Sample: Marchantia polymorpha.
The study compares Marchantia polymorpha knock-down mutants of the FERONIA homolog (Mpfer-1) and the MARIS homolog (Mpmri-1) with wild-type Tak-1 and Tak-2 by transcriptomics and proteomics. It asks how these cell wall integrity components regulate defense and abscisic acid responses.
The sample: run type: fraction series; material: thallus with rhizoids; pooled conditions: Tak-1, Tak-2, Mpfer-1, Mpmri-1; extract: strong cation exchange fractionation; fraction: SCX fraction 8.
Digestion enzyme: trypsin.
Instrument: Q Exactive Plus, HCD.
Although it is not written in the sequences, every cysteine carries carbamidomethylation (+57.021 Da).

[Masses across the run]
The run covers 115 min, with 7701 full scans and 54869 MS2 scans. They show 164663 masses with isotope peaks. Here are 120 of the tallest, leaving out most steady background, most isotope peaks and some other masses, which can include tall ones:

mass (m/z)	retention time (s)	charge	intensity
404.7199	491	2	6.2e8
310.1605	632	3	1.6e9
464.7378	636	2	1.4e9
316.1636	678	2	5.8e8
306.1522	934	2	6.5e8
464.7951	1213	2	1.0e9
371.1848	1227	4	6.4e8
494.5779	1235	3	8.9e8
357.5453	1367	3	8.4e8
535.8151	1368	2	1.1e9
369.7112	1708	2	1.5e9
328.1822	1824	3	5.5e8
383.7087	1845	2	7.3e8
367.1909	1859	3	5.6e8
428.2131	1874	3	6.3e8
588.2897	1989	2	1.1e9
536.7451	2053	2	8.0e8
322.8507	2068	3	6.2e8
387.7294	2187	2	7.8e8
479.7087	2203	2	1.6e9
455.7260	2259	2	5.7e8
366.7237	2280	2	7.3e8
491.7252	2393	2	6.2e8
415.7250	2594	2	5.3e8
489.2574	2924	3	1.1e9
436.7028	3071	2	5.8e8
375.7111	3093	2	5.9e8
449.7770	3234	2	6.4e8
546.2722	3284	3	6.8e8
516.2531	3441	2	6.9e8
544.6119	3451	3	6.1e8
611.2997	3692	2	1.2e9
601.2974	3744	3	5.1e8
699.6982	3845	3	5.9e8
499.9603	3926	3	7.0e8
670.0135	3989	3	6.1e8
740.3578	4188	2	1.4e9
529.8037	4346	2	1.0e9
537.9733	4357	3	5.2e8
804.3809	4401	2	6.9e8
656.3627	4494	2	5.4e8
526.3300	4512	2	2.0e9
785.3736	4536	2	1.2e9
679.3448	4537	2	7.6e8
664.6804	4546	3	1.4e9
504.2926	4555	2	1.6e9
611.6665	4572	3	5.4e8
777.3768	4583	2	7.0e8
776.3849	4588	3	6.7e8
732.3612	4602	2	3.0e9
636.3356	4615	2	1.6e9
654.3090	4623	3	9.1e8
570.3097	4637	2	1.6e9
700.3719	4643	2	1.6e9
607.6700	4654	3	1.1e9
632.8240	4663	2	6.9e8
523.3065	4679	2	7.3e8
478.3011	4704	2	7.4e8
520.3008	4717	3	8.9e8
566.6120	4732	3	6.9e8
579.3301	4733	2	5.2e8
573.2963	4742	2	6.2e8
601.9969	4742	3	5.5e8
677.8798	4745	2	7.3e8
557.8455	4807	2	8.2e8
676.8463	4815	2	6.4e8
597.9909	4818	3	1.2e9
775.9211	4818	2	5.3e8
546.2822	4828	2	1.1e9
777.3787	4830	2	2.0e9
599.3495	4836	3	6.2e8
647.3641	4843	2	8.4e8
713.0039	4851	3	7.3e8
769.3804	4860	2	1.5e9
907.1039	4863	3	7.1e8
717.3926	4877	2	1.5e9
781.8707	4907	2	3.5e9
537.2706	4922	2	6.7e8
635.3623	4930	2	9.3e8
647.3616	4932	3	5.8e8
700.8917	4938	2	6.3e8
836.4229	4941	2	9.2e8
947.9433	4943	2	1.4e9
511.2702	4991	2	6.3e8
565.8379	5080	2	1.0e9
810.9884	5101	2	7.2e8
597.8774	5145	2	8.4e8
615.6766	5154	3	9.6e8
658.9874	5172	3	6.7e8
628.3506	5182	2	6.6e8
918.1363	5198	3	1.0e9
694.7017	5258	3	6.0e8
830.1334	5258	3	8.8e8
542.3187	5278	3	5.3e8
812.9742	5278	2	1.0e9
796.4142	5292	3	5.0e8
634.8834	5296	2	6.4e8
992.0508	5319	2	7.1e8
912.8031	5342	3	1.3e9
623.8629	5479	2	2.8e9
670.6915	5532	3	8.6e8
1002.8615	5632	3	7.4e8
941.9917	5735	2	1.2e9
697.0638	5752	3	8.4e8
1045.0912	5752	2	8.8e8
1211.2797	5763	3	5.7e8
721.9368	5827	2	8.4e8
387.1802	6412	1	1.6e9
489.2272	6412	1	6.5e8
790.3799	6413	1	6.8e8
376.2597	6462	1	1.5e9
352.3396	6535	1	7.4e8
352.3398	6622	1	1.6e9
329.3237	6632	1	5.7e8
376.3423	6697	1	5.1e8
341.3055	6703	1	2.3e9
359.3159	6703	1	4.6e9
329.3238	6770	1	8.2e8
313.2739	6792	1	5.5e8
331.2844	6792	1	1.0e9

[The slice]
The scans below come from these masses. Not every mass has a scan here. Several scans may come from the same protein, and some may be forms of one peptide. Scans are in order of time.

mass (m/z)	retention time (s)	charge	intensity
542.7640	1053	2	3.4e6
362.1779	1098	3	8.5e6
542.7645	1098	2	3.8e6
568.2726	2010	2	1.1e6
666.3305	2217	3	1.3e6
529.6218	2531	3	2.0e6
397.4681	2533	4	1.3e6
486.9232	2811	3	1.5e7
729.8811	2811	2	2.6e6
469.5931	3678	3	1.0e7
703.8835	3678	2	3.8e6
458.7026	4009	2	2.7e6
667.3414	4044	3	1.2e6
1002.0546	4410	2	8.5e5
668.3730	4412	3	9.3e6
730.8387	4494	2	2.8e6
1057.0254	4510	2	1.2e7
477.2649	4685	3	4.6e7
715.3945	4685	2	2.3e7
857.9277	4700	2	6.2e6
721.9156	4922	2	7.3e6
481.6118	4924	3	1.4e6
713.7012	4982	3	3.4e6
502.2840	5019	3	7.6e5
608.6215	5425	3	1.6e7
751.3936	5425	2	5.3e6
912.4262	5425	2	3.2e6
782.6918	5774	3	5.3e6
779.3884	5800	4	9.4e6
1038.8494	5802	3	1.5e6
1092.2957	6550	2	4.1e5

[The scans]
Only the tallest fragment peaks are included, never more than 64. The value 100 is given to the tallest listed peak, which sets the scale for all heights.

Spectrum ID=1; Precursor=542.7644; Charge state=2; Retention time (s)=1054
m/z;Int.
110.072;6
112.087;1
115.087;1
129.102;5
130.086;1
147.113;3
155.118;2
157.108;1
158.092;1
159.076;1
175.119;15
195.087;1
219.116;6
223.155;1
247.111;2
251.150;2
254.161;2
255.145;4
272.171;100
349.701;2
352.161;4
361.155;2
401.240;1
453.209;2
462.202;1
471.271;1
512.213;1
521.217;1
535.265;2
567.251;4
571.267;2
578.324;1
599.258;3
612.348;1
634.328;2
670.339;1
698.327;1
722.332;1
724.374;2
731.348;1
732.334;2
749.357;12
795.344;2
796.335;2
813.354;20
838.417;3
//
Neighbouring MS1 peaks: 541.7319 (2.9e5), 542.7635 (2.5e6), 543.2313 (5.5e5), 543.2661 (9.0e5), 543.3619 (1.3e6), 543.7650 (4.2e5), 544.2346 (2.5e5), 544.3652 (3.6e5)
Explained peaks:
175.12 → y1
272.17 → y2
724.37 → y6
838.42 → y7
247.11 → b2
361.16 → b3
462.20 → b4
599.26 → b5
698.33 → b6
813.35 → b7
157.11 → y1-H2O
158.09 → y1-NH3
254.16 → y2-H2O
255.15 → y2-NH3
535.27 → b5-CH4SO
634.33 → b6-CH4SO
749.36 → b7-CH4SO
795.34 → b7-H2O
796.34 → b7-NH3
219.12 → a2
571.27 → a5
352.16 → HVD internal
453.21 → THVD internal
110.07 → immonium H
112.09 → immonium R-NH3
First choice: M[Oxidation]VNTHVDPR - firm, 99%
From: non-specific serine/threonine protein kinase (AXG93_3960s1100, A0A176VIS6)

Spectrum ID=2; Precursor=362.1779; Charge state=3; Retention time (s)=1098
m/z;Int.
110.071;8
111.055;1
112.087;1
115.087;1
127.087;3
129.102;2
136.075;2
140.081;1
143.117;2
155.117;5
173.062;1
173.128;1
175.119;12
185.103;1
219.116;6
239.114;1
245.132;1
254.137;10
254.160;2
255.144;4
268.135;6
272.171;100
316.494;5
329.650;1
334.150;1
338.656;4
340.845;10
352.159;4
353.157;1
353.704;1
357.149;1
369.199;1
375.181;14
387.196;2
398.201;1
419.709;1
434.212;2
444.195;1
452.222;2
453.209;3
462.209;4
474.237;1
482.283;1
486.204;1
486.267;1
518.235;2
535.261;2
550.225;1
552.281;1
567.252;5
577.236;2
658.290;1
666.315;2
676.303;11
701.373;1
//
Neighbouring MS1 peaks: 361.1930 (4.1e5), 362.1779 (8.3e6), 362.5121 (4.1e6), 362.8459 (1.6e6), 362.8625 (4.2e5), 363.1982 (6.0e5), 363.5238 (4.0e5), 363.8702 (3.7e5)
The same neutral mass as scan 1, at another charge. Shared peaks include that scan's b4, y1 and y2.
Explained peaks:
175.12 → y1
272.17 → y2
387.20 → y3
486.27 → y4
419.71 → y7++
462.21 → b4
254.16 → y2-H2O
255.14 → y2-NH3
398.20 → b4-CH4SO
444.20 → b4-H2O
535.26 → b5-CH4SO
219.12 → a2
340.85 → precursor-CH4SO+++
239.11 → TH internal
352.16 → HVD internal
353.16 → NTH internal
452.22 → VNTH internal
453.21 → THVD internal
110.07 → immonium H
112.09 → immonium R-NH3
First choice: M[Oxidation]VNTHVDPR - firm, 99%
From: non-specific serine/threonine protein kinase (AXG93_3960s1100, A0A176VIS6)

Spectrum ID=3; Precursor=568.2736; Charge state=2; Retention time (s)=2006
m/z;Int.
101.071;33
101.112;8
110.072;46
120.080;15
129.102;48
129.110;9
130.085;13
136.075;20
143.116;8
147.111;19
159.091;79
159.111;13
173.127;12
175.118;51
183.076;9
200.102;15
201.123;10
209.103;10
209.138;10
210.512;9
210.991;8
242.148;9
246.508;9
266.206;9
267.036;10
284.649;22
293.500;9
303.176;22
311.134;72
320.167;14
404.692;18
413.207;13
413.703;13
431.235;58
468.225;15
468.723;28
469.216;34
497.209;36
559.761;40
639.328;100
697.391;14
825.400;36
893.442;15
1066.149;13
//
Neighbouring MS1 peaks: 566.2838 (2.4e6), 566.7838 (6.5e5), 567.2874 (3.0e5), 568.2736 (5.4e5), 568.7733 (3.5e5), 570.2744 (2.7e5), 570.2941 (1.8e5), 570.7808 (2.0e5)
Explained peaks:
175.12 → y1
303.18 → y2
431.24 → y3
284.65 → y4++
639.33 → y5
320.17 → y5++
825.40 → y6
413.21 → y6++
183.08 → b2
311.13 → b3
497.21 → b4
404.69 → y6-NH3++
468.72 → y7-NH3++
469.22 → a4
559.76 → precursor-NH3++
200.10 → AQ internal
209.10 → AH internal
101.07 → immonium Q
110.07 → immonium H
159.09 → immonium W
First choice: [Gln->pyro-Glu]-QAQWAHQQR - firm, 99%
From: Plasma membrane ATPase (Mp_3g12410, A0AAF6B028)

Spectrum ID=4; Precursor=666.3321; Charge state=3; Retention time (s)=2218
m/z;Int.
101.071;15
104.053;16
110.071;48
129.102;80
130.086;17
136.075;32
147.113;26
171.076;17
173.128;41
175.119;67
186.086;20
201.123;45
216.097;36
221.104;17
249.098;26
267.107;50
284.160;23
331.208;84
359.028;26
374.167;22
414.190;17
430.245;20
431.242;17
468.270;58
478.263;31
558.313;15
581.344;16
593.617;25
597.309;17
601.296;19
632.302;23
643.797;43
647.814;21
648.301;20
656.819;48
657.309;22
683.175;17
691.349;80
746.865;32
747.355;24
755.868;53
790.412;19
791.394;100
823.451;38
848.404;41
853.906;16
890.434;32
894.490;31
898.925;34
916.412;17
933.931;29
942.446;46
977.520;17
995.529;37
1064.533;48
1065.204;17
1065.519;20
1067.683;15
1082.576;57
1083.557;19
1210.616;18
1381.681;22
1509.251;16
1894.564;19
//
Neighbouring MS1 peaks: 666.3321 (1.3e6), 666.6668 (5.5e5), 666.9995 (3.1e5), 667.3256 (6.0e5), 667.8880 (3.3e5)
Explained peaks:
175.12 → y1
331.21 → y3
468.27 → y4
581.34 → y5
823.45 → y7
894.49 → y8
995.53 → y9
1082.58 → y10
1210.62 → y11
1381.68 → y13
691.35 → y13++
755.87 → y14++
791.39 → y15++
848.40 → y16++
898.93 → y17++
942.45 → y18++
201.12 → b2
977.52 → y9-H2O
597.31 → y11-NH3++
746.87 → y14-H2O++
747.36 → y14-NH3++
890.43 → y17-NH3++
933.93 → y18-NH3++
284.16 → b3-H2O
853.91 → b17-NH3++
173.13 → a2
186.09 → NA internal
216.10 → TN internal
374.17 → STNA internal
101.07 → immonium Q
110.07 → immonium H
First choice: ISTNAEGNQSTANQLHGVR - firm, 99%
From: MBD domain-containing protein (AXG93_4079s1070, A0A176VT57)

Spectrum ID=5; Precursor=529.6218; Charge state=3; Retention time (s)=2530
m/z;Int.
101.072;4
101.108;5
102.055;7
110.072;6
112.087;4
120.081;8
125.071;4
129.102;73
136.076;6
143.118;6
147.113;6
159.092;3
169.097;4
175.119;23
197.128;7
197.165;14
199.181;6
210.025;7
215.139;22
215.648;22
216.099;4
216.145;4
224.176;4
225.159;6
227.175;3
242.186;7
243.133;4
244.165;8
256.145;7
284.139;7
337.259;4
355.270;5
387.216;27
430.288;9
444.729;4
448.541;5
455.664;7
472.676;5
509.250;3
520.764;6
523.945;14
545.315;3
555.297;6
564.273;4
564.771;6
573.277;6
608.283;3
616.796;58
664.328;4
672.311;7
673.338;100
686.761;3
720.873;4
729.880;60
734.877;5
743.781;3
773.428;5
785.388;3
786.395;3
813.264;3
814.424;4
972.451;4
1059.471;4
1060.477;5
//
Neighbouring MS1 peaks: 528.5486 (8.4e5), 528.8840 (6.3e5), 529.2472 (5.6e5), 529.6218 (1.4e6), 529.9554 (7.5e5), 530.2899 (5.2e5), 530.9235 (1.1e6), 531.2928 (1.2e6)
Explained peaks:
175.12 → y1
430.29 → y3
215.65 → y3++
545.32 → y4
773.43 → y6
387.22 → y6++
444.73 → y7++
509.25 → y8++
573.28 → y9++
616.80 → y10++
673.34 → y11++
729.88 → y12++
242.19 → b2
355.27 → b3
814.42 → b7
564.27 → y9-H2O++
564.77 → y9-NH3++
608.28 → y10-NH3++
664.33 → y11-H2O++
720.87 → y12-H2O++
224.18 → b2-H2O
225.16 → b2-NH3
337.26 → b3-H2O
101.11 → a1
523.95 → precursor-NH3+++
199.18 → LI-CO internal
216.10 → SQ internal
227.18 → LI internal
101.07 → immonium Q
102.06 → immonium E
112.09 → immonium R-NH3
First choice: KLISQEDVEDVRR - firm, 99%
From: non-specific serine/threonine protein kinase (AXG93_3960s1100, A0A176VIS6)

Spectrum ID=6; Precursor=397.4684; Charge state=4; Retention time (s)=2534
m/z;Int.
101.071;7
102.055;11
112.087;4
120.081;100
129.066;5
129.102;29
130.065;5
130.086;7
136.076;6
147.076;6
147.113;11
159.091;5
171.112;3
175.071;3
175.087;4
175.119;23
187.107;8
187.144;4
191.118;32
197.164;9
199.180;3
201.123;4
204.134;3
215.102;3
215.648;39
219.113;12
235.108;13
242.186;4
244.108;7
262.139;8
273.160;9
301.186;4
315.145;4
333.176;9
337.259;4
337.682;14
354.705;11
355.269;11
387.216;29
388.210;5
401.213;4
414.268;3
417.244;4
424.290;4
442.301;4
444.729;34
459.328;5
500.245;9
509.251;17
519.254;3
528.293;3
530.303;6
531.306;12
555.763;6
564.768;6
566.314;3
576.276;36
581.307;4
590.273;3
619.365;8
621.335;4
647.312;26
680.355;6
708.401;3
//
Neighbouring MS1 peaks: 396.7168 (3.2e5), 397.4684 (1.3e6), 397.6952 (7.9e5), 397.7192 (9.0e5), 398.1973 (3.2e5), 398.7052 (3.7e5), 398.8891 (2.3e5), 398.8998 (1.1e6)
Same neutral mass as scan 5, at another charge and at about the same time. Recurring here: scan 5's b2, b3, y1, y3++, y6++, y7++ and y8++.
Explained peaks:
175.12 → y1
215.65 → y3++
273.16 → y4++
337.68 → y5++
387.22 → y6++
444.73 → y7++
509.25 → y8++
242.19 → b2
355.27 → b3
442.30 → b4
528.29 → y4-NH3
500.25 → y8-H2O++
564.77 → y9-NH3++
337.26 → b3-H2O
424.29 → b4-H2O
101.07 → immonium Q
102.06 → immonium E
112.09 → immonium R-NH3
First choice: KLISQEDVEDVRR - firm, 99%
From: non-specific serine/threonine protein kinase (AXG93_3960s1100, A0A176VIS6)

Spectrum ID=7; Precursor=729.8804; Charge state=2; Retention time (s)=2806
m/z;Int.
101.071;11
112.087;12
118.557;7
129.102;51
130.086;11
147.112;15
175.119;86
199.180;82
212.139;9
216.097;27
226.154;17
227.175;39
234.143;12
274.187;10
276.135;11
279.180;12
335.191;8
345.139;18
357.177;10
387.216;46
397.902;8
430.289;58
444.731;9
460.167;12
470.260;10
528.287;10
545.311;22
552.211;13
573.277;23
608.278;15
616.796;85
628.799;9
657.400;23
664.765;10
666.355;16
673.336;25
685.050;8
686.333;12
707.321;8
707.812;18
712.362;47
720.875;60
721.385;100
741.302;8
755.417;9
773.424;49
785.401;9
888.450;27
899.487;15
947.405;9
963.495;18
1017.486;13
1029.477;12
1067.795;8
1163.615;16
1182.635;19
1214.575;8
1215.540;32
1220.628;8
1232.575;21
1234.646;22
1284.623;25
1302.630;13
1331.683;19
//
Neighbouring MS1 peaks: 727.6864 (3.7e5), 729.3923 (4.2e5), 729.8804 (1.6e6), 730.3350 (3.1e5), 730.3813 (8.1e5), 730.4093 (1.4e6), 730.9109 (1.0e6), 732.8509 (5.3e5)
Against scan 5, the neutral mass is about 128.10 Da lighter. The peaks in common include that scan's y3, y4, y6, y6++, y7++, y9++, y10++ and y11++. Shifted by that mass: scan 5's b3 to 227.18 (b2 here), b7 to 686.33 (b6 here).
Explained peaks:
175.12 → y1
430.29 → y3
545.31 → y4
773.42 → y6
387.22 → y6++
888.45 → y7
444.73 → y7++
1017.49 → y8
573.28 → y9++
1232.58 → y10
616.80 → y10++
673.34 → y11++
227.18 → b2
686.33 → b6
785.40 → b7
1029.48 → b9
1284.62 → b11
528.29 → y4-NH3
755.42 → y6-H2O
1214.58 → y10-H2O
1215.54 → y10-NH3
608.28 → y10-NH3++
199.18 → a2
720.88 → precursor-H2O++
216.10 → SQ internal
345.14 → SQE internal
460.17 → SQED internal
101.07 → immonium Q
112.09 → immonium R-NH3
First choice: LISQEDVEDVRR - firm, 99%
From: non-specific serine/threonine protein kinase (AXG93_3960s1100, A0A176VIS6)
Probably co-isolated: KPATVIEDVTATSK (2+, m/z 730.40): y1 147.11, b2 226.15, y2 234.14, y3 335.19, y9 963.50, y11 1163.62, y12 1234.65

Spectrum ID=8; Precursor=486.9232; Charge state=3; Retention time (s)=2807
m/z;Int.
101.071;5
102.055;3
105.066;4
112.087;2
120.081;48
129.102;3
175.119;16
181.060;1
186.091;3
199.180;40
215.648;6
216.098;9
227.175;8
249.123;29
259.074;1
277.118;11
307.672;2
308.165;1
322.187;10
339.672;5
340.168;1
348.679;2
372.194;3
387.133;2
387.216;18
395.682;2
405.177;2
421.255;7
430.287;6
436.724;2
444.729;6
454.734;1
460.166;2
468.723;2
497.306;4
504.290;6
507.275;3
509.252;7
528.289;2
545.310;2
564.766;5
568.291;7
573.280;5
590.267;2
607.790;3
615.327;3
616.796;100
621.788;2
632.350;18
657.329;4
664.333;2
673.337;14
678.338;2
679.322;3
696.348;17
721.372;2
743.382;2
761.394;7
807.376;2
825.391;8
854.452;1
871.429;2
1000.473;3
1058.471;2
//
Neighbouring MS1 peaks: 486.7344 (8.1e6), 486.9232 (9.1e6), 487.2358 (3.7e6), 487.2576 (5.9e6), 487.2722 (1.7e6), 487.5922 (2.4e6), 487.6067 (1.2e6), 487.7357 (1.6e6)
The same neutral mass as scan 7, in a different charge state and at about the same time. The peaks in common include that scan's y1, y3, y4, y6++, y7++, y9++, y10++ and y11++.
Explained peaks:
175.12 → y1
430.29 → y3
215.65 → y3++
545.31 → y4
387.22 → y6++
444.73 → y7++
509.25 → y8++
573.28 → y9++
616.80 → y10++
673.34 → y11++
227.18 → b2
528.29 → y4-NH3
657.33 → y5-NH3
871.43 → y7-NH3
1000.47 → y8-NH3
564.77 → y9-NH3++
607.79 → y10-H2O++
664.33 → y11-H2O++
199.18 → a2
216.10 → SQ internal
460.17 → SQED internal
101.07 → immonium Q
102.06 → immonium E
112.09 → immonium R-NH3
First choice: LISQEDVEDVRR - firm, 99%
From: non-specific serine/threonine protein kinase (AXG93_3960s1100, A0A176VIS6)
Probably co-isolated: FEQM[Oxidation]VFR (2+, m/z 486.73): b2 277.12, y2 322.19, b3 405.18, y3 421.26, y4 568.29, y5 696.35, y6 825.39

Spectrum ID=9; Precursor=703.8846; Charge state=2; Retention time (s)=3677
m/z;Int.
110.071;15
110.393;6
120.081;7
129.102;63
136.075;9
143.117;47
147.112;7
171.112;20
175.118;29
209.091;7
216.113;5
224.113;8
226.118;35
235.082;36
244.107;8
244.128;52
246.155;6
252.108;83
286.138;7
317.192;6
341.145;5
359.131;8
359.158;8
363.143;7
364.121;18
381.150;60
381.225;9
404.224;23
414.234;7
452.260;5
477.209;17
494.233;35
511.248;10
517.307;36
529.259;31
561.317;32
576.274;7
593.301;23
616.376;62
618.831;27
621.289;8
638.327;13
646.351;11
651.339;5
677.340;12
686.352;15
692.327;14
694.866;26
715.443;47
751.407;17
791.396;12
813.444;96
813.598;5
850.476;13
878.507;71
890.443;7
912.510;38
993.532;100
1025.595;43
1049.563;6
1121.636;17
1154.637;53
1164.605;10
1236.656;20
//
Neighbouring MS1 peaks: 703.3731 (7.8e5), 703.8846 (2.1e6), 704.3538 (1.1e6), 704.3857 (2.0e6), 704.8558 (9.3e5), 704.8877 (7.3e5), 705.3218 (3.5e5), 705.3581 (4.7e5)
Explained peaks:
175.12 → y1
246.16 → y2
317.19 → y3
404.22 → y4
517.31 → y5
616.38 → y6
715.44 → y7
878.51 → y8
993.53 → y9
1121.64 → y10
561.32 → y10++
1236.66 → y11
618.83 → y11++
171.11 → b2
286.14 → b3
414.23 → b4
529.26 → b5
692.33 → b6
791.40 → b7
511.25 → b5-H2O
143.12 → a2
244.13 → DK internal
359.16 → DKD internal
136.08 → immonium Y
First choice: GIDKDYVVLSAAR - firm, 99%
From: Plasma membrane ATPase (Mp_3g12410, A0AAF6B028)
Probably co-isolated: GWDAQVLGEAPHK (2+, m/z 704.35): y1 147.11, b2 244.11, b3 359.13, y3 381.23, y4 452.26, y6 638.33, y7 751.41, y8 850.48

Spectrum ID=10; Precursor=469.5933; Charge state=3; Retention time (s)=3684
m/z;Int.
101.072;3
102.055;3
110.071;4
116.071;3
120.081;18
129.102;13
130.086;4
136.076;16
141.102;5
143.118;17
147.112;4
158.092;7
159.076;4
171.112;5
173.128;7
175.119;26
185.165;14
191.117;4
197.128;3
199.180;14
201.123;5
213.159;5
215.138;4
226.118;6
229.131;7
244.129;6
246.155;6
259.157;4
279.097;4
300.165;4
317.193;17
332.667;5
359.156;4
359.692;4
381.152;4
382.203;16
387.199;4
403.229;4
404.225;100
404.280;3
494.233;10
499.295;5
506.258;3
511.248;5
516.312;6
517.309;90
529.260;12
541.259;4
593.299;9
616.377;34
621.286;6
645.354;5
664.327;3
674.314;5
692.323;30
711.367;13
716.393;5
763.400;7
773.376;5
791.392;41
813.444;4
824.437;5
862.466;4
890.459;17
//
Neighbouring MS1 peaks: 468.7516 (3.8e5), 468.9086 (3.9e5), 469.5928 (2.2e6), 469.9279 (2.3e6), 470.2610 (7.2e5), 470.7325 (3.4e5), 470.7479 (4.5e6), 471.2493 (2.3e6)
Same neutral mass as scan 9, in a different charge state and at about the same time. Recurring here: that scan's b6, b7, y1, y2, y3, y4, y5 and y6.
Explained peaks:
175.12 → y1
246.16 → y2
317.19 → y3
404.23 → y4
517.31 → y5
259.16 → y5++
616.38 → y6
171.11 → b2
529.26 → b5
692.32 → b6
791.39 → b7
890.46 → b8
158.09 → y1-NH3
229.13 → y2-NH3
300.17 → y3-NH3
387.20 → y4-NH3
499.30 → y5-H2O
511.25 → b5-H2O
674.31 → b6-H2O
773.38 → b7-H2O
143.12 → a2
664.33 → a6
763.40 → a7
862.47 → a8
159.08 → SA internal
173.13 → LS-CO internal
185.17 → VL-CO internal
201.12 → LS internal
213.16 → VL internal
244.13 → DK internal
279.10 → DY internal
359.16 → DKD internal
506.26 → KDYV internal
136.08 → immonium Y
First choice: GIDKDYVVLSAAR - firm, 99%
From: Plasma membrane ATPase (Mp_3g12410, A0AAF6B028)

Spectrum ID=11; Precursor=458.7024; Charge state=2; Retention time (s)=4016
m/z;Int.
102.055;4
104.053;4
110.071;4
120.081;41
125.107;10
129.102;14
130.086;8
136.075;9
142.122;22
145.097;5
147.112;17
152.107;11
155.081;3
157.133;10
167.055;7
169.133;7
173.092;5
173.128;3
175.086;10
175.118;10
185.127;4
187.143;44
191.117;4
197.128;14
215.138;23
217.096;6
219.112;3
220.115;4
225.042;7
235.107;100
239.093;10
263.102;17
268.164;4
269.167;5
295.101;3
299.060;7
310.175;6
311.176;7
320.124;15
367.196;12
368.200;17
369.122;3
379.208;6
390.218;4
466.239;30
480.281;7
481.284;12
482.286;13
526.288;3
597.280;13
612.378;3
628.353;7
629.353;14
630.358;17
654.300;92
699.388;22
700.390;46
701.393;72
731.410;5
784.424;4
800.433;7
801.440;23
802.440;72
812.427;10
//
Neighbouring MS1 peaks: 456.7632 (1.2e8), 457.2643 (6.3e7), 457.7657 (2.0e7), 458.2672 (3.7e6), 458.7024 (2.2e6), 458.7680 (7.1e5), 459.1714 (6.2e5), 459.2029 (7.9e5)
Explained peaks:
175.12 → y1
379.21 → y3
466.24 → y4
597.28 → y5
654.30 → y6
263.10 → b2
320.12 → b3
235.11 → a2
104.05 → immonium M
120.08 → immonium F
First choice: DFGMSGFR - firm, 98%
From: Aminotransferase class I/classII large domain-containing protein (Mp_1g17180, A0AAF6AR45)

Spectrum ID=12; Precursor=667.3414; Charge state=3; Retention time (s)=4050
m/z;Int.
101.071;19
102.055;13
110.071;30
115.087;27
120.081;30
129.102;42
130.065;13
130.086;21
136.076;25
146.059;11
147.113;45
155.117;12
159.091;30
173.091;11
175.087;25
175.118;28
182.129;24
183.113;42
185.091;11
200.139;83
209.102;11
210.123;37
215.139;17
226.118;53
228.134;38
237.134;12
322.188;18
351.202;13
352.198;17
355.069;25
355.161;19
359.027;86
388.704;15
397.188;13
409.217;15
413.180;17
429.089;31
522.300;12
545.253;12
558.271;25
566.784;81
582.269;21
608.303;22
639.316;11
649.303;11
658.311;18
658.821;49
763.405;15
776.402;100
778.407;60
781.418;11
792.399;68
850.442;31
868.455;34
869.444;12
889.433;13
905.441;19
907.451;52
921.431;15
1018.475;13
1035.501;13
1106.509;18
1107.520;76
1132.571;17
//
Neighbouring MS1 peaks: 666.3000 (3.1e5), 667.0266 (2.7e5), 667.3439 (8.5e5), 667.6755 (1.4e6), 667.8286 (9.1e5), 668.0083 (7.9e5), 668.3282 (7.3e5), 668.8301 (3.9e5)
Explained peaks:
147.11 → y1
351.20 → y3
608.30 → y5
778.41 → y7
907.45 → y8
1035.50 → y9
1132.57 → y10
566.78 → y10++
215.14 → b2
352.20 → b3
409.22 → b4
522.30 → b5
781.42 → b8
868.46 → b9
129.10 → y1-H2O
130.09 → y1-NH3
889.43 → y8-H2O
1018.48 → y9-NH3
558.27 → y10-NH3++
763.41 → b8-H2O
850.44 → b9-H2O
355.16 → PQE internal
101.07 → immonium Q
102.06 → immonium E
110.07 → immonium H
120.08 → immonium F
First choice: TLHGLTSASPQEGIEQGFK - firm, 99%
From: Plasma membrane ATPase (Mp_3g12410, A0AAF6B028)

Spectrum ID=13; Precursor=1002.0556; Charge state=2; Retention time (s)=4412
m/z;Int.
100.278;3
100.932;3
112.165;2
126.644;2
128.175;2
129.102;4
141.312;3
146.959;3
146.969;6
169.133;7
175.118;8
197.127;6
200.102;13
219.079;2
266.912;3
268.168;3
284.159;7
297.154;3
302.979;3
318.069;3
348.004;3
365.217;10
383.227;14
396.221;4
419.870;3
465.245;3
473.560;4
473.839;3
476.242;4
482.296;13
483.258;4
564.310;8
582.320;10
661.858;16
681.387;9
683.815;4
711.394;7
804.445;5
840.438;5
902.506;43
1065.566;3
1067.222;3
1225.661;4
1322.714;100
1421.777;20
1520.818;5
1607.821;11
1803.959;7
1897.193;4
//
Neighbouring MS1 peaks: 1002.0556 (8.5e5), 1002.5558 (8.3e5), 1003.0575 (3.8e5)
Explained peaks:
175.12 → y1
1225.66 → y11
1322.71 → y12
661.86 → y12++
1421.78 → y13
711.39 → y13++
804.45 → y15++
902.51 → y17++
200.10 → b2
297.15 → b3
396.22 → b4
483.26 → b5
582.32 → b6
681.39 → b7
465.25 → b5-H2O
564.31 → b6-H2O
169.13 → PV-CO internal
197.13 → PV internal
284.16 → PVS internal
383.23 → PVSV internal
482.30 → PVSVV internal
First choice: AQPVSVVPGQSLTHSVLQR - good, 90%
From: non-specific serine/threonine protein kinase (AXG93_3960s1100, A0A176VIS6)

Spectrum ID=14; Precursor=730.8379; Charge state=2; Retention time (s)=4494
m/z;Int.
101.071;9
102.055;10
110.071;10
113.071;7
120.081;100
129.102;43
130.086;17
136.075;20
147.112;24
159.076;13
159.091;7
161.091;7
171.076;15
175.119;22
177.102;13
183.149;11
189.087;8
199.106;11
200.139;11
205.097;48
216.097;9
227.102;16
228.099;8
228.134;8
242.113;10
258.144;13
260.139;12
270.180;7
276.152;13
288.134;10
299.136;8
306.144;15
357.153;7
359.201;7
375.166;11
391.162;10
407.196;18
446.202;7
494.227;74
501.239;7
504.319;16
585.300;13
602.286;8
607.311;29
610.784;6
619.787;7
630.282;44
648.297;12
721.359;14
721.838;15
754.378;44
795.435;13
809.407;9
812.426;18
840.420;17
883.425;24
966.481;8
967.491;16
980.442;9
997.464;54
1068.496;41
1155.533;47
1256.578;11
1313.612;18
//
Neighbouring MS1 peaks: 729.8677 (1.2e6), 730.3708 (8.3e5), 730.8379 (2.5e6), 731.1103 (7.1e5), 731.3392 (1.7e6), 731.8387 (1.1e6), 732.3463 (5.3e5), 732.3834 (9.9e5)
Explained peaks:
147.11 → y1
276.15 → y2
407.20 → y3
494.23 → y4
607.31 → y5
754.38 → y6
883.43 → y7
997.46 → y8
1068.50 → y9
1155.53 → y10
1256.58 → y11
1313.61 → y12
205.10 → b2
306.14 → b3
129.10 → y1-H2O
130.09 → y1-NH3
258.14 → y2-H2O
980.44 → y8-NH3
619.79 → y11-H2O++
648.30 → y12-H2O++
288.13 → b3-H2O
375.17 → b4-H2O
446.20 → b5-H2O
177.10 → a2
721.84 → precursor-H2O++
159.08 → GT internal
161.09 → TS-CO internal
171.08 → TS-H2O internal
189.09 → TS internal
391.16 → NEF internal
102.06 → immonium E
120.08 → immonium F
First choice: FGTSANEFISMEK - firm, 99%
From: Aminotransferase class I/classII large domain-containing protein (Mp_1g17180, A0AAF6AR45)

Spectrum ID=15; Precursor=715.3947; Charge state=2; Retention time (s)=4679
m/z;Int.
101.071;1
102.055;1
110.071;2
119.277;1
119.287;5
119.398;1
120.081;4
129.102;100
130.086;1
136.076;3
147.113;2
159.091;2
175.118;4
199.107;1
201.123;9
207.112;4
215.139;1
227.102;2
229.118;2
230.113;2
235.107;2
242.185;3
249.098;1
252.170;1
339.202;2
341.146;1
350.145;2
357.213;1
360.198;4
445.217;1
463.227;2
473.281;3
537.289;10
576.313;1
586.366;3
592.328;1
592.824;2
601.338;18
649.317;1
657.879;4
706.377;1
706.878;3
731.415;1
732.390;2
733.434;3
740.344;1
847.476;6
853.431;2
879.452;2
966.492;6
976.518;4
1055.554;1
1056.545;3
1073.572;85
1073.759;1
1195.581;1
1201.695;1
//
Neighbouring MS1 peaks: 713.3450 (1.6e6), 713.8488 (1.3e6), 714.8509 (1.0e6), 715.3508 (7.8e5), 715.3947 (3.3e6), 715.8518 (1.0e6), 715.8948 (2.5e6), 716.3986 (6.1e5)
Explained peaks:
175.12 → y1
360.20 → y3
473.28 → y4
586.37 → y5
733.43 → y6
847.48 → y7
976.52 → y8
1073.57 → y9
537.29 → y9++
601.34 → y10++
657.88 → y11++
229.12 → b2
357.21 → b3
1055.55 → y9-H2O
1056.55 → y9-NH3
592.33 → y10-H2O++
592.82 → y10-NH3++
339.20 → b3-H2O
201.12 → a2
706.88 → precursor-NH3++
199.11 → PE-CO internal
227.10 → PE internal
242.19 → LK internal
341.15 → PEN internal
102.06 → immonium E
120.08 → immonium F
First choice: DLKPENFLLANR - firm, 99%
From: non-specific serine/threonine protein kinase (AXG93_3960s1100, A0A176VIS6)

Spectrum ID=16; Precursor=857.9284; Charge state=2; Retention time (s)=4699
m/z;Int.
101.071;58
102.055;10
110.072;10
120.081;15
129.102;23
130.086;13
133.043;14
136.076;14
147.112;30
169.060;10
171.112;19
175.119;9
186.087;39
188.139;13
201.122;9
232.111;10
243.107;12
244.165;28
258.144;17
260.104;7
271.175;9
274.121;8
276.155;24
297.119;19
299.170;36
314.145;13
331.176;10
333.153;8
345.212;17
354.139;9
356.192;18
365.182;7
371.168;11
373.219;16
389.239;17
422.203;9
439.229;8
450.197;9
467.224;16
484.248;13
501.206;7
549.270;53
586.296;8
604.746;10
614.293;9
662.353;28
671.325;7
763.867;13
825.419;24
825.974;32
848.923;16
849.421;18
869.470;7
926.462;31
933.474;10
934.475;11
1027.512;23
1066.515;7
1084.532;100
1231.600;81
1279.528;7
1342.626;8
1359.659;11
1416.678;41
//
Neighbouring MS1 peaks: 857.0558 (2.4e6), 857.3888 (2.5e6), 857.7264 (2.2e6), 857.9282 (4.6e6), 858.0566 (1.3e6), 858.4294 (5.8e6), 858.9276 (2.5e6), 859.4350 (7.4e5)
Explained peaks:
147.11 → y1
276.16 → y2
389.24 → y3
549.27 → y4
662.35 → y5
825.42 → y6
926.46 → y7
1027.51 → y8
1084.53 → y9
1231.60 → y10
1359.66 → y11
1416.68 → y12
171.11 → b2
299.17 → b3
356.19 → b4
484.25 → b5
129.10 → y1-H2O
130.09 → y1-NH3
258.14 → y2-H2O
1066.52 → y9-H2O
1342.63 → y11-NH3
763.87 → y13-H2O++
467.22 → b5-NH3
614.29 → b6-NH3
271.18 → a3
848.92 → precursor-H2O++
186.09 → GQ internal
243.11 → GQG internal
274.12 → LC internal
314.15 → QGQ internal
333.15 → GQF internal
371.17 → GQGQ internal
101.07 → immonium Q
102.06 → immonium E
120.08 → immonium F
133.04 → immonium C(cam)
136.08 → immonium Y
849.42 → precursor-H2O++ 13C
First choice: LGQGQFGTTYLCIEK - firm, 99%
From: non-specific serine/threonine protein kinase (AXG93_3960s1100, A0A176VIS6)

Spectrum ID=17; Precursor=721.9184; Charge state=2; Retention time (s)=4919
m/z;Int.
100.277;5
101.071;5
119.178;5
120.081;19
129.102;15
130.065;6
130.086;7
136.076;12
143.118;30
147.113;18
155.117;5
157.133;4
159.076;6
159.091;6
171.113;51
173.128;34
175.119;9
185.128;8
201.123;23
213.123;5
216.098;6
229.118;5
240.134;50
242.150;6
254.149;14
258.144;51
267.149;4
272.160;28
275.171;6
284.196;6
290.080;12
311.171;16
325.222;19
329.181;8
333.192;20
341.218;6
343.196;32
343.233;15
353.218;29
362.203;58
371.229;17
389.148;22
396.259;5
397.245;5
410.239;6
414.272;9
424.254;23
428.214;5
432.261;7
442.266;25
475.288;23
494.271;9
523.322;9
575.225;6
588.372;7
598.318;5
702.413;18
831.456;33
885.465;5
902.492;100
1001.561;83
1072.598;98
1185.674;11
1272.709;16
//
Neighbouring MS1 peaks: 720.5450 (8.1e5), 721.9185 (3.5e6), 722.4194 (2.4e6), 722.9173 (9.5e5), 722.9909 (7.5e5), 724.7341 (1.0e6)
Explained peaks:
147.11 → y1
275.17 → y2
362.20 → y3
475.29 → y4
588.37 → y5
702.41 → y6
831.46 → y7
902.49 → y8
1001.56 → y9
1072.60 → y10
1185.67 → y11
1272.71 → y12
171.11 → b2
258.14 → b3
371.23 → b4
442.27 → b5
129.10 → y1-H2O
130.09 → y1-NH3
885.47 → y8-NH3
240.13 → b3-H2O
353.22 → b4-H2O
424.25 → b5-H2O
523.32 → b6-H2O
143.12 → a2
343.23 → a4
414.27 → a5
157.13 → IA-CO internal
159.08 → AS internal
173.13 → SI-CO internal
185.13 → IA internal
201.12 → SI internal
216.10 → SQ internal
242.15 → AVA internal
254.15 → ASI-H2O internal
272.16 → ASI internal
284.20 → IAV internal
311.17 → LSQ-H2O internal
329.18 → LSQ internal
341.22 → NLL internal
343.20 → ASIA internal
428.21 → AENL internal
101.07 → immonium Q
First choice: VASIAVAENLLSQK - good, 90%
From: Aminotransferase class I/classII large domain-containing protein (Mp_1g17180, A0AAF6AR45)

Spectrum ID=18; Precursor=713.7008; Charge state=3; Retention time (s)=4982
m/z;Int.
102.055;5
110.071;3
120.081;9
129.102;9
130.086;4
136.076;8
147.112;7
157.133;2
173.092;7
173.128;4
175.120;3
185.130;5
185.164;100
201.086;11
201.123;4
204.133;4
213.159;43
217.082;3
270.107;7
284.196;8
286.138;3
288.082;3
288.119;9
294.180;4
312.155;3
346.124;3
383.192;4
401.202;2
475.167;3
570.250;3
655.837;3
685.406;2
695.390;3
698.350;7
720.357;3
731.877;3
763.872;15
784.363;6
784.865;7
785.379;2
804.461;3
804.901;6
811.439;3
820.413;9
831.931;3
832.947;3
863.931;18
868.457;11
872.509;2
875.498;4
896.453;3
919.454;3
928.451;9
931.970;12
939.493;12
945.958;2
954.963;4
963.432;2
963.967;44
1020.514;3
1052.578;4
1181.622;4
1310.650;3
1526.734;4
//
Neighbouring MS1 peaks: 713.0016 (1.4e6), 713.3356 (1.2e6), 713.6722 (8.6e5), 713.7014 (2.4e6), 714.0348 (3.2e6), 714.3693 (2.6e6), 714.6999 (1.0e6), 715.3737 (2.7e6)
Explained peaks:
147.11 → y1
294.18 → y2
698.35 → y5
811.44 → y6
868.46 → y7
939.49 → y8
1052.58 → y9
1181.62 → y10
655.84 → y11++
720.36 → y12++
1526.73 → y13
763.87 → y13++
820.41 → y14++
863.93 → y15++
928.45 → y16++
963.97 → y17++
1020.51 → y18++
213.16 → b2
284.20 → b3
129.10 → y1-H2O
130.09 → y1-NH3
804.46 → y7-CH4SO
875.50 → y8-CH4SO
731.88 → y13-CH4SO++
831.93 → y15-CH4SO++
896.45 → y16-CH4SO++
919.45 → y16-H2O++
931.97 → y17-CH4SO++
954.96 → y17-H2O++
185.16 → a2
157.13 → IA-CO internal
173.09 → AE-CO internal
173.13 → SL-CO internal
185.13 → IA internal
201.09 → AE internal
201.12 → SL internal
217.08 → ES internal
270.11 → AES-H2O internal
288.12 → AES internal
346.12 → SEE internal
401.20 → IAES internal
475.17 → SEEE internal
102.06 → immonium E
120.08 → immonium F
First choice: VIAESLSEEEIAGLKEM[Oxidation]FK - firm, 99%
From: non-specific serine/threonine protein kinase (AXG93_3960s1100, A0A176VIS6)

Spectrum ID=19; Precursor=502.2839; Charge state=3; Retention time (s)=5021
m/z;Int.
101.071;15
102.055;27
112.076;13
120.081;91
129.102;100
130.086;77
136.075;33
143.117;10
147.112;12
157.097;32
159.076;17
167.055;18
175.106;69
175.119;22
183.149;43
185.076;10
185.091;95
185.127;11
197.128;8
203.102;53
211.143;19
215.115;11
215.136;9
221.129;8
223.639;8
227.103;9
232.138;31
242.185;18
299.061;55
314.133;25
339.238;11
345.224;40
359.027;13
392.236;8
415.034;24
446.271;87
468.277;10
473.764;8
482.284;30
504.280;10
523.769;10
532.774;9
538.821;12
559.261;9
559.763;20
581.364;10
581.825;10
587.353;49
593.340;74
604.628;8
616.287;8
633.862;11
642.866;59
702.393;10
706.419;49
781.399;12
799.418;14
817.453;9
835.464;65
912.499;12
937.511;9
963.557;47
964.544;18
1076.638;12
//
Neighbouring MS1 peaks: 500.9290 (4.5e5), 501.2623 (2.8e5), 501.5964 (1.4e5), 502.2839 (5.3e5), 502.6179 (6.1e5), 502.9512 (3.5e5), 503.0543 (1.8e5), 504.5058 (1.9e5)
Explained peaks:
175.12 → y1
232.14 → y2
345.22 → y3
446.27 → y4
223.64 → y4++
593.34 → y5
706.42 → y6
835.46 → y7
963.56 → y8
482.28 → y8++
1076.64 → y9
538.82 → y9++
587.35 → y10++
702.39 → y12++
203.10 → b2
799.42 → b7
912.50 → b8
215.12 → y2-NH3
817.45 → y7-H2O
473.76 → y8-NH3++
642.87 → y11-H2O++
185.09 → b2-H2O
314.13 → b3-H2O
781.40 → b7-H2O
175.11 → a2
183.15 → PL-CO internal
197.13 → TL-H2O internal
211.14 → PL internal
215.14 → TL internal
227.10 → EP internal
242.19 → LK internal
339.24 → PLK internal
468.28 → EPLK internal
581.36 → PLKEL internal
102.06 → immonium E
120.08 → immonium F
First choice: TTEPLKELFTLGR - firm, 99%
From: non-specific serine/threonine protein kinase (AXG93_3960s1100, A0A176VIS6)

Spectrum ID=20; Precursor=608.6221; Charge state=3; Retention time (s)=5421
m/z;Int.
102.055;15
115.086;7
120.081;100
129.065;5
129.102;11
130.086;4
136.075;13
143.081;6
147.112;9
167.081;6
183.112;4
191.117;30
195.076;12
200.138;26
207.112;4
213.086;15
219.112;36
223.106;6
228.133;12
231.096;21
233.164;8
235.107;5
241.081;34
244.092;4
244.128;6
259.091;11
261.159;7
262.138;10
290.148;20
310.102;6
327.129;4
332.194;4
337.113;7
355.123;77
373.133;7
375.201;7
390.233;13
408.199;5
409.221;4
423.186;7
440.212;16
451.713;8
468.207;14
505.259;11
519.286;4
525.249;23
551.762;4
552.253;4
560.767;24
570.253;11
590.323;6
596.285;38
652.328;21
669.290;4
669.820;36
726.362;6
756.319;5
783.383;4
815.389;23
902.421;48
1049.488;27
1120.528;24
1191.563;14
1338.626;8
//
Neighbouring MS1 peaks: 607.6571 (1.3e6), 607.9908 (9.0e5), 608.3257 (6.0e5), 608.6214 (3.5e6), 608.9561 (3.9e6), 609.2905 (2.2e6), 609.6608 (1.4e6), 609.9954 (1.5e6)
Explained peaks:
147.11 → y1
262.14 → y2
390.23 → y3
505.26 → y4
652.33 → y5
815.39 → y6
408.20 → y6++
902.42 → y7
451.71 → y7++
1049.49 → y8
525.25 → y8++
1120.53 → y9
560.77 → y9++
1191.56 → y10
596.29 → y10++
1338.63 → y11
669.82 → y11++
726.36 → y12++
783.38 → y13++
259.09 → b2
373.13 → b3
129.10 → y1-H2O
130.09 → y1-NH3
244.13 → y2-H2O
551.76 → y9-H2O++
552.25 → y9-NH3++
241.08 → b2-H2O
355.12 → b3-H2O
468.21 → b4-H2O
102.06 → a1
231.10 → a2
115.09 → AA-CO internal
143.08 → AA internal
191.12 → FA-CO internal
200.14 → NL-CO internal
207.11 → FS-CO internal
219.11 → FA internal
228.13 → NL internal
233.16 → LF-CO internal
235.11 → FS internal
244.09 → EN internal
261.16 → LF internal
290.15 → FAA internal
332.19 → LFA internal
375.20 → NLF internal
120.08 → immonium F
136.08 → immonium Y
First choice: EENLFAAFSYFDKDK - firm, 99%
From: non-specific serine/threonine protein kinase (AXG93_3960s1100, A0A176VIS6)

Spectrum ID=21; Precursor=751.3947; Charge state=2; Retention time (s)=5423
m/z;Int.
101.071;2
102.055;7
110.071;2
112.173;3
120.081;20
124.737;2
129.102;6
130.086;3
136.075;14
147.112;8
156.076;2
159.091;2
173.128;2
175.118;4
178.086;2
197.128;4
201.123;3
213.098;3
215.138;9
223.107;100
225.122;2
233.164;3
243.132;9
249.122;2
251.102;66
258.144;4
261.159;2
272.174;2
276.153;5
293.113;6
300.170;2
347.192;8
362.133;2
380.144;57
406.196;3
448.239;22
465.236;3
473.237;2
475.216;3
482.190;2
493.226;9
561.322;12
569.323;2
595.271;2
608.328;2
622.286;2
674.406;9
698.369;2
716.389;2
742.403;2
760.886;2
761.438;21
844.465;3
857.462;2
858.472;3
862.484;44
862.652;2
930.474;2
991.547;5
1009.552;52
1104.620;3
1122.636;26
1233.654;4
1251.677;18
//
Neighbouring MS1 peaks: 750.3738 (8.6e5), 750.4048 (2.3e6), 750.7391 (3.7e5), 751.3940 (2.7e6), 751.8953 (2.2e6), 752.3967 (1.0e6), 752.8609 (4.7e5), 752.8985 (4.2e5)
Explained peaks:
147.11 → y1
276.15 → y2
347.19 → y3
448.24 → y4
561.32 → y5
674.41 → y6
761.44 → y7
862.48 → y8
1009.55 → y9
1122.64 → y10
1251.68 → y11
251.10 → b2
380.14 → b3
493.23 → b4
129.10 → y1-H2O
130.09 → y1-NH3
258.14 → y2-H2O
991.55 → y9-H2O
1104.62 → y10-H2O
362.13 → b3-H2O
475.22 → b4-H2O
622.29 → b5-H2O
223.11 → a2
173.13 → SL-CO internal
197.13 → LT-H2O internal
201.12 → SL internal
215.14 → LT internal
225.12 → EL-H2O internal
233.16 → LF-CO internal
243.13 → EL internal
249.12 → FT internal
261.16 → LF internal
293.11 → YE internal
406.20 → YEL internal
102.06 → immonium E
120.08 → immonium F
136.08 → immonium Y
First choice: SYELFTSLLTAEK - firm, 99%
From: Aminotransferase class I/classII large domain-containing protein (Mp_1g17180, A0AAF6AR45)

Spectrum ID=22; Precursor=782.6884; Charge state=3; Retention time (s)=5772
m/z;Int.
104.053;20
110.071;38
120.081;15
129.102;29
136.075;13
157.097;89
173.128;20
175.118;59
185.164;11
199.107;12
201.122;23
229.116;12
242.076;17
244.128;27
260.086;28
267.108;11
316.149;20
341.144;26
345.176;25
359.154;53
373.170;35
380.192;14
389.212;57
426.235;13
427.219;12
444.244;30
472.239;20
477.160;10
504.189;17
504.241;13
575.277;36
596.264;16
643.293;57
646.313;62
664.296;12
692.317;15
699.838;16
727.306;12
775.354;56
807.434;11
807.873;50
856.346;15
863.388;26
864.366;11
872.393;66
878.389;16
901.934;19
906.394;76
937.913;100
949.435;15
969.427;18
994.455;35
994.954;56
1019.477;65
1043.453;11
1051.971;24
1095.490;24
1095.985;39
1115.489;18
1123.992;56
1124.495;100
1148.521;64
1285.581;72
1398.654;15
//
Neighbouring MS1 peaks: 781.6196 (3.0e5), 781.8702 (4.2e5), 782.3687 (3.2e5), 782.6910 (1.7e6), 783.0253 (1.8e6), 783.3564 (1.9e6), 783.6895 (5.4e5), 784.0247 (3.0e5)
Explained peaks:
175.12 → y1
389.21 → y3
504.24 → y4
575.28 → y5
646.31 → y6
775.35 → y7
906.39 → y8
1019.48 → y9
1148.52 → y10
1285.58 → y11
643.29 → y11++
1398.65 → y12
699.84 → y12++
807.87 → y14++
872.39 → y15++
937.91 → y16++
994.46 → y17++
1051.97 → y18++
1095.49 → y19++
1123.99 → y20++
157.10 → b2
244.13 → b3
359.15 → b4
472.24 → b5
664.30 → b12++
863.39 → y15-H2O++
1115.49 → y20-NH3++
341.14 → b4-H2O
129.10 → a2
444.24 → a5
201.12 → DL-CO internal
229.12 → DL internal
242.08 → GSD-H2O internal
260.09 → GSD internal
267.11 → HE internal
316.15 → SDL internal
373.17 → GSDL internal
380.19 → EIH internal
477.16 → MESE internal
104.05 → immonium M
110.07 → immonium H
994.95 → y17++ 13C
1095.99 → y19++ 13C
1124.50 → y20++ 13C
First choice: VGSDLMESEIHELMEAADVDR - firm, 99%
From: non-specific serine/threonine protein kinase (AXG93_3960s1100, A0A176VIS6)

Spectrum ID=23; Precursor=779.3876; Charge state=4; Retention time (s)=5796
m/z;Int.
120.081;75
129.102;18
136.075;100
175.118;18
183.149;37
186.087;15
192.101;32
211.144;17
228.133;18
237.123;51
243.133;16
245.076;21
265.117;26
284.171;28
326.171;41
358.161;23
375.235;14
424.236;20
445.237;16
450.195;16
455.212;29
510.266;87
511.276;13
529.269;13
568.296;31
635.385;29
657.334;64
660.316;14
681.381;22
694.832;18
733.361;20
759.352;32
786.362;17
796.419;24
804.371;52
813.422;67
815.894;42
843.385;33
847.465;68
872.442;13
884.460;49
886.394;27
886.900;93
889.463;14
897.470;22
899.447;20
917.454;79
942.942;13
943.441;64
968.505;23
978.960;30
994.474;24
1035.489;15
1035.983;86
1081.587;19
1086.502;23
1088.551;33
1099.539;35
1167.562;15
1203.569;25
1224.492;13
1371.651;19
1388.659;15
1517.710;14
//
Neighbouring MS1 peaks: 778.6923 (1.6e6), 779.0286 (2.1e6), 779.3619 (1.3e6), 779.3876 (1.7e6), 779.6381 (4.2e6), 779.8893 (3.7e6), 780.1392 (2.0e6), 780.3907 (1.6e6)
Explained peaks:
284.17 → y2
510.27 → y4
657.33 → y5
813.42 → y7
884.46 → y8
1088.55 → y10
1203.57 → y11
1388.66 → y13
694.83 → y13++
1517.71 → y14
759.35 → y14++
815.89 → y15++
872.44 → y16++
994.47 → y18++
1099.54 → y20++
733.36 → y20+++
660.32 → b6
804.37 → b8
917.45 → b9
1371.65 → b13
129.10 → y1-H2O
265.12 → b5-H2O++
786.36 → b8-H2O
899.45 → b9-H2O
889.46 → a9
183.15 → LP-CO internal
186.09 → NA internal
211.14 → LP internal
228.13 → AGV internal
243.13 → EL internal
245.08 → DE internal
326.17 → PID internal
358.16 → IDE internal
455.21 → PIDE internal
568.30 → PIDEL internal
681.38 → PIDELI internal
120.08 → immonium F
First choice: SKDESISGLPIDELIENADGFAGVFPEHK - firm, 99%
From: Plasma membrane ATPase (Mp_3g12410, A0AAF6B028)

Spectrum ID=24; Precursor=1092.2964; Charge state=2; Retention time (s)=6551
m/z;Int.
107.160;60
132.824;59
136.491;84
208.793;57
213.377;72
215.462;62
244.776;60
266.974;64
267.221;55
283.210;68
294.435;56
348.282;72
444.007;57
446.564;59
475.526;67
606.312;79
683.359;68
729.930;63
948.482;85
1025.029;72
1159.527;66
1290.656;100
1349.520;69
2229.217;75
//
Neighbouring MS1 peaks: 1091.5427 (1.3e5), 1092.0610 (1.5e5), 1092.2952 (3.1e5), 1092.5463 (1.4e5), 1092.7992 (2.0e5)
Explained peaks: no assignments
First choice: unidentified

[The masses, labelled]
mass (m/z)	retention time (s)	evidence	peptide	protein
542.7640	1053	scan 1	M[Oxidation]VNTHVDPR	non-specific serine/threonine protein kinase (A0A176VIS6)
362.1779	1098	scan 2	M[Oxidation]VNTHVDPR	non-specific serine/threonine protein kinase (A0A176VIS6)
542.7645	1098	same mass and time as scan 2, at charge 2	M[Oxidation]VNTHVDPR	non-specific serine/threonine protein kinase (A0A176VIS6)
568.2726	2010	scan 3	[Gln->pyro-Glu]-QAQWAHQQR	Plasma membrane ATPase (A0AAF6B028)
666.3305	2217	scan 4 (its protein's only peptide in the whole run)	ISTNAEGNQSTANQLHGVR	MBD domain-containing protein (A0A176VT57) (rests on one peptide)
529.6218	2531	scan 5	KLISQEDVEDVRR	non-specific serine/threonine protein kinase (A0A176VIS6)
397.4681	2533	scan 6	KLISQEDVEDVRR	non-specific serine/threonine protein kinase (A0A176VIS6)
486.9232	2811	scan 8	LISQEDVEDVRR	non-specific serine/threonine protein kinase (A0A176VIS6)
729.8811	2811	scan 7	LISQEDVEDVRR	non-specific serine/threonine protein kinase (A0A176VIS6)
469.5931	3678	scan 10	GIDKDYVVLSAAR	Plasma membrane ATPase (A0AAF6B028)
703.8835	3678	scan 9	GIDKDYVVLSAAR	Plasma membrane ATPase (A0AAF6B028)
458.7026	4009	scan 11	DFGMSGFR	Aminotransferase class I/classII large domain-containing protein (A0AAF6AR45)
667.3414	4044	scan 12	TLHGLTSASPQEGIEQGFK	Plasma membrane ATPase (A0AAF6B028)
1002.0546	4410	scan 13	AQPVSVVPGQSLTHSVLQR	non-specific serine/threonine protein kinase (A0A176VIS6)
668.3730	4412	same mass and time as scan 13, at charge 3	AQPVSVVPGQSLTHSVLQR	non-specific serine/threonine protein kinase (A0A176VIS6)
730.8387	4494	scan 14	FGTSANEFISMEK	Aminotransferase class I/classII large domain-containing protein (A0AAF6AR45)
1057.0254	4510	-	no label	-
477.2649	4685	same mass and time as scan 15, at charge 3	DLKPENFLLANR	non-specific serine/threonine protein kinase (A0A176VIS6)
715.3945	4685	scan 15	DLKPENFLLANR	non-specific serine/threonine protein kinase (A0A176VIS6)
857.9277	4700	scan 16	LGQGQFGTTYLCIEK	non-specific serine/threonine protein kinase (A0A176VIS6)
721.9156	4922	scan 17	VASIAVAENLLSQK	Aminotransferase class I/classII large domain-containing protein (A0AAF6AR45)
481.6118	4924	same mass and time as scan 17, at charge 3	VASIAVAENLLSQK	Aminotransferase class I/classII large domain-containing protein (A0AAF6AR45)
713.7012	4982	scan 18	VIAESLSEEEIAGLKEM[Oxidation]FK	non-specific serine/threonine protein kinase (A0A176VIS6)
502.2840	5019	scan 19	TTEPLKELFTLGR	non-specific serine/threonine protein kinase (A0A176VIS6)
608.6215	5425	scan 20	EENLFAAFSYFDKDK	non-specific serine/threonine protein kinase (A0A176VIS6)
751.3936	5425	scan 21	SYELFTSLLTAEK	Aminotransferase class I/classII large domain-containing protein (A0AAF6AR45)
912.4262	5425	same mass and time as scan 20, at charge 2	EENLFAAFSYFDKDK	non-specific serine/threonine protein kinase (A0A176VIS6)
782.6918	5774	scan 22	VGSDLMESEIHELMEAADVDR	non-specific serine/threonine protein kinase (A0A176VIS6)
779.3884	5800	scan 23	SKDESISGLPIDELIENADGFAGVFPEHK	Plasma membrane ATPase (A0AAF6B028)
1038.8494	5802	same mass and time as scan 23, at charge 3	SKDESISGLPIDELIENADGFAGVFPEHK	Plasma membrane ATPase (A0AAF6B028)
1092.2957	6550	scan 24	no label	-

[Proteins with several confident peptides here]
- Scans 1, 2, 5, 6, 7, 8, 13, 15, 16, 18, 19, 20 and 22: 10 peptides of non-specific serine/threonine protein kinase (AXG93_3960s1100, A0A176VIS6). These scans cover residues 138-169, 171-185, 200-212, 289-300, 458-476, 498-518, 540-554 and 633-641 of its 654 residues.
- Scans 3, 9, 10, 12 and 23: 4 peptides of Plasma membrane ATPase (Mp_3g12410, A0AAF6B028). These scans cover residues 352-364, 541-569 and 872-899 of its 947 residues.
- Scans 11, 14, 17 and 21: 4 peptides of Aminotransferase class I/classII large domain-containing protein (Mp_1g17180, A0AAF6AR45). These scans cover residues 249-275, 290-297 and 353-365 of its 461 residues.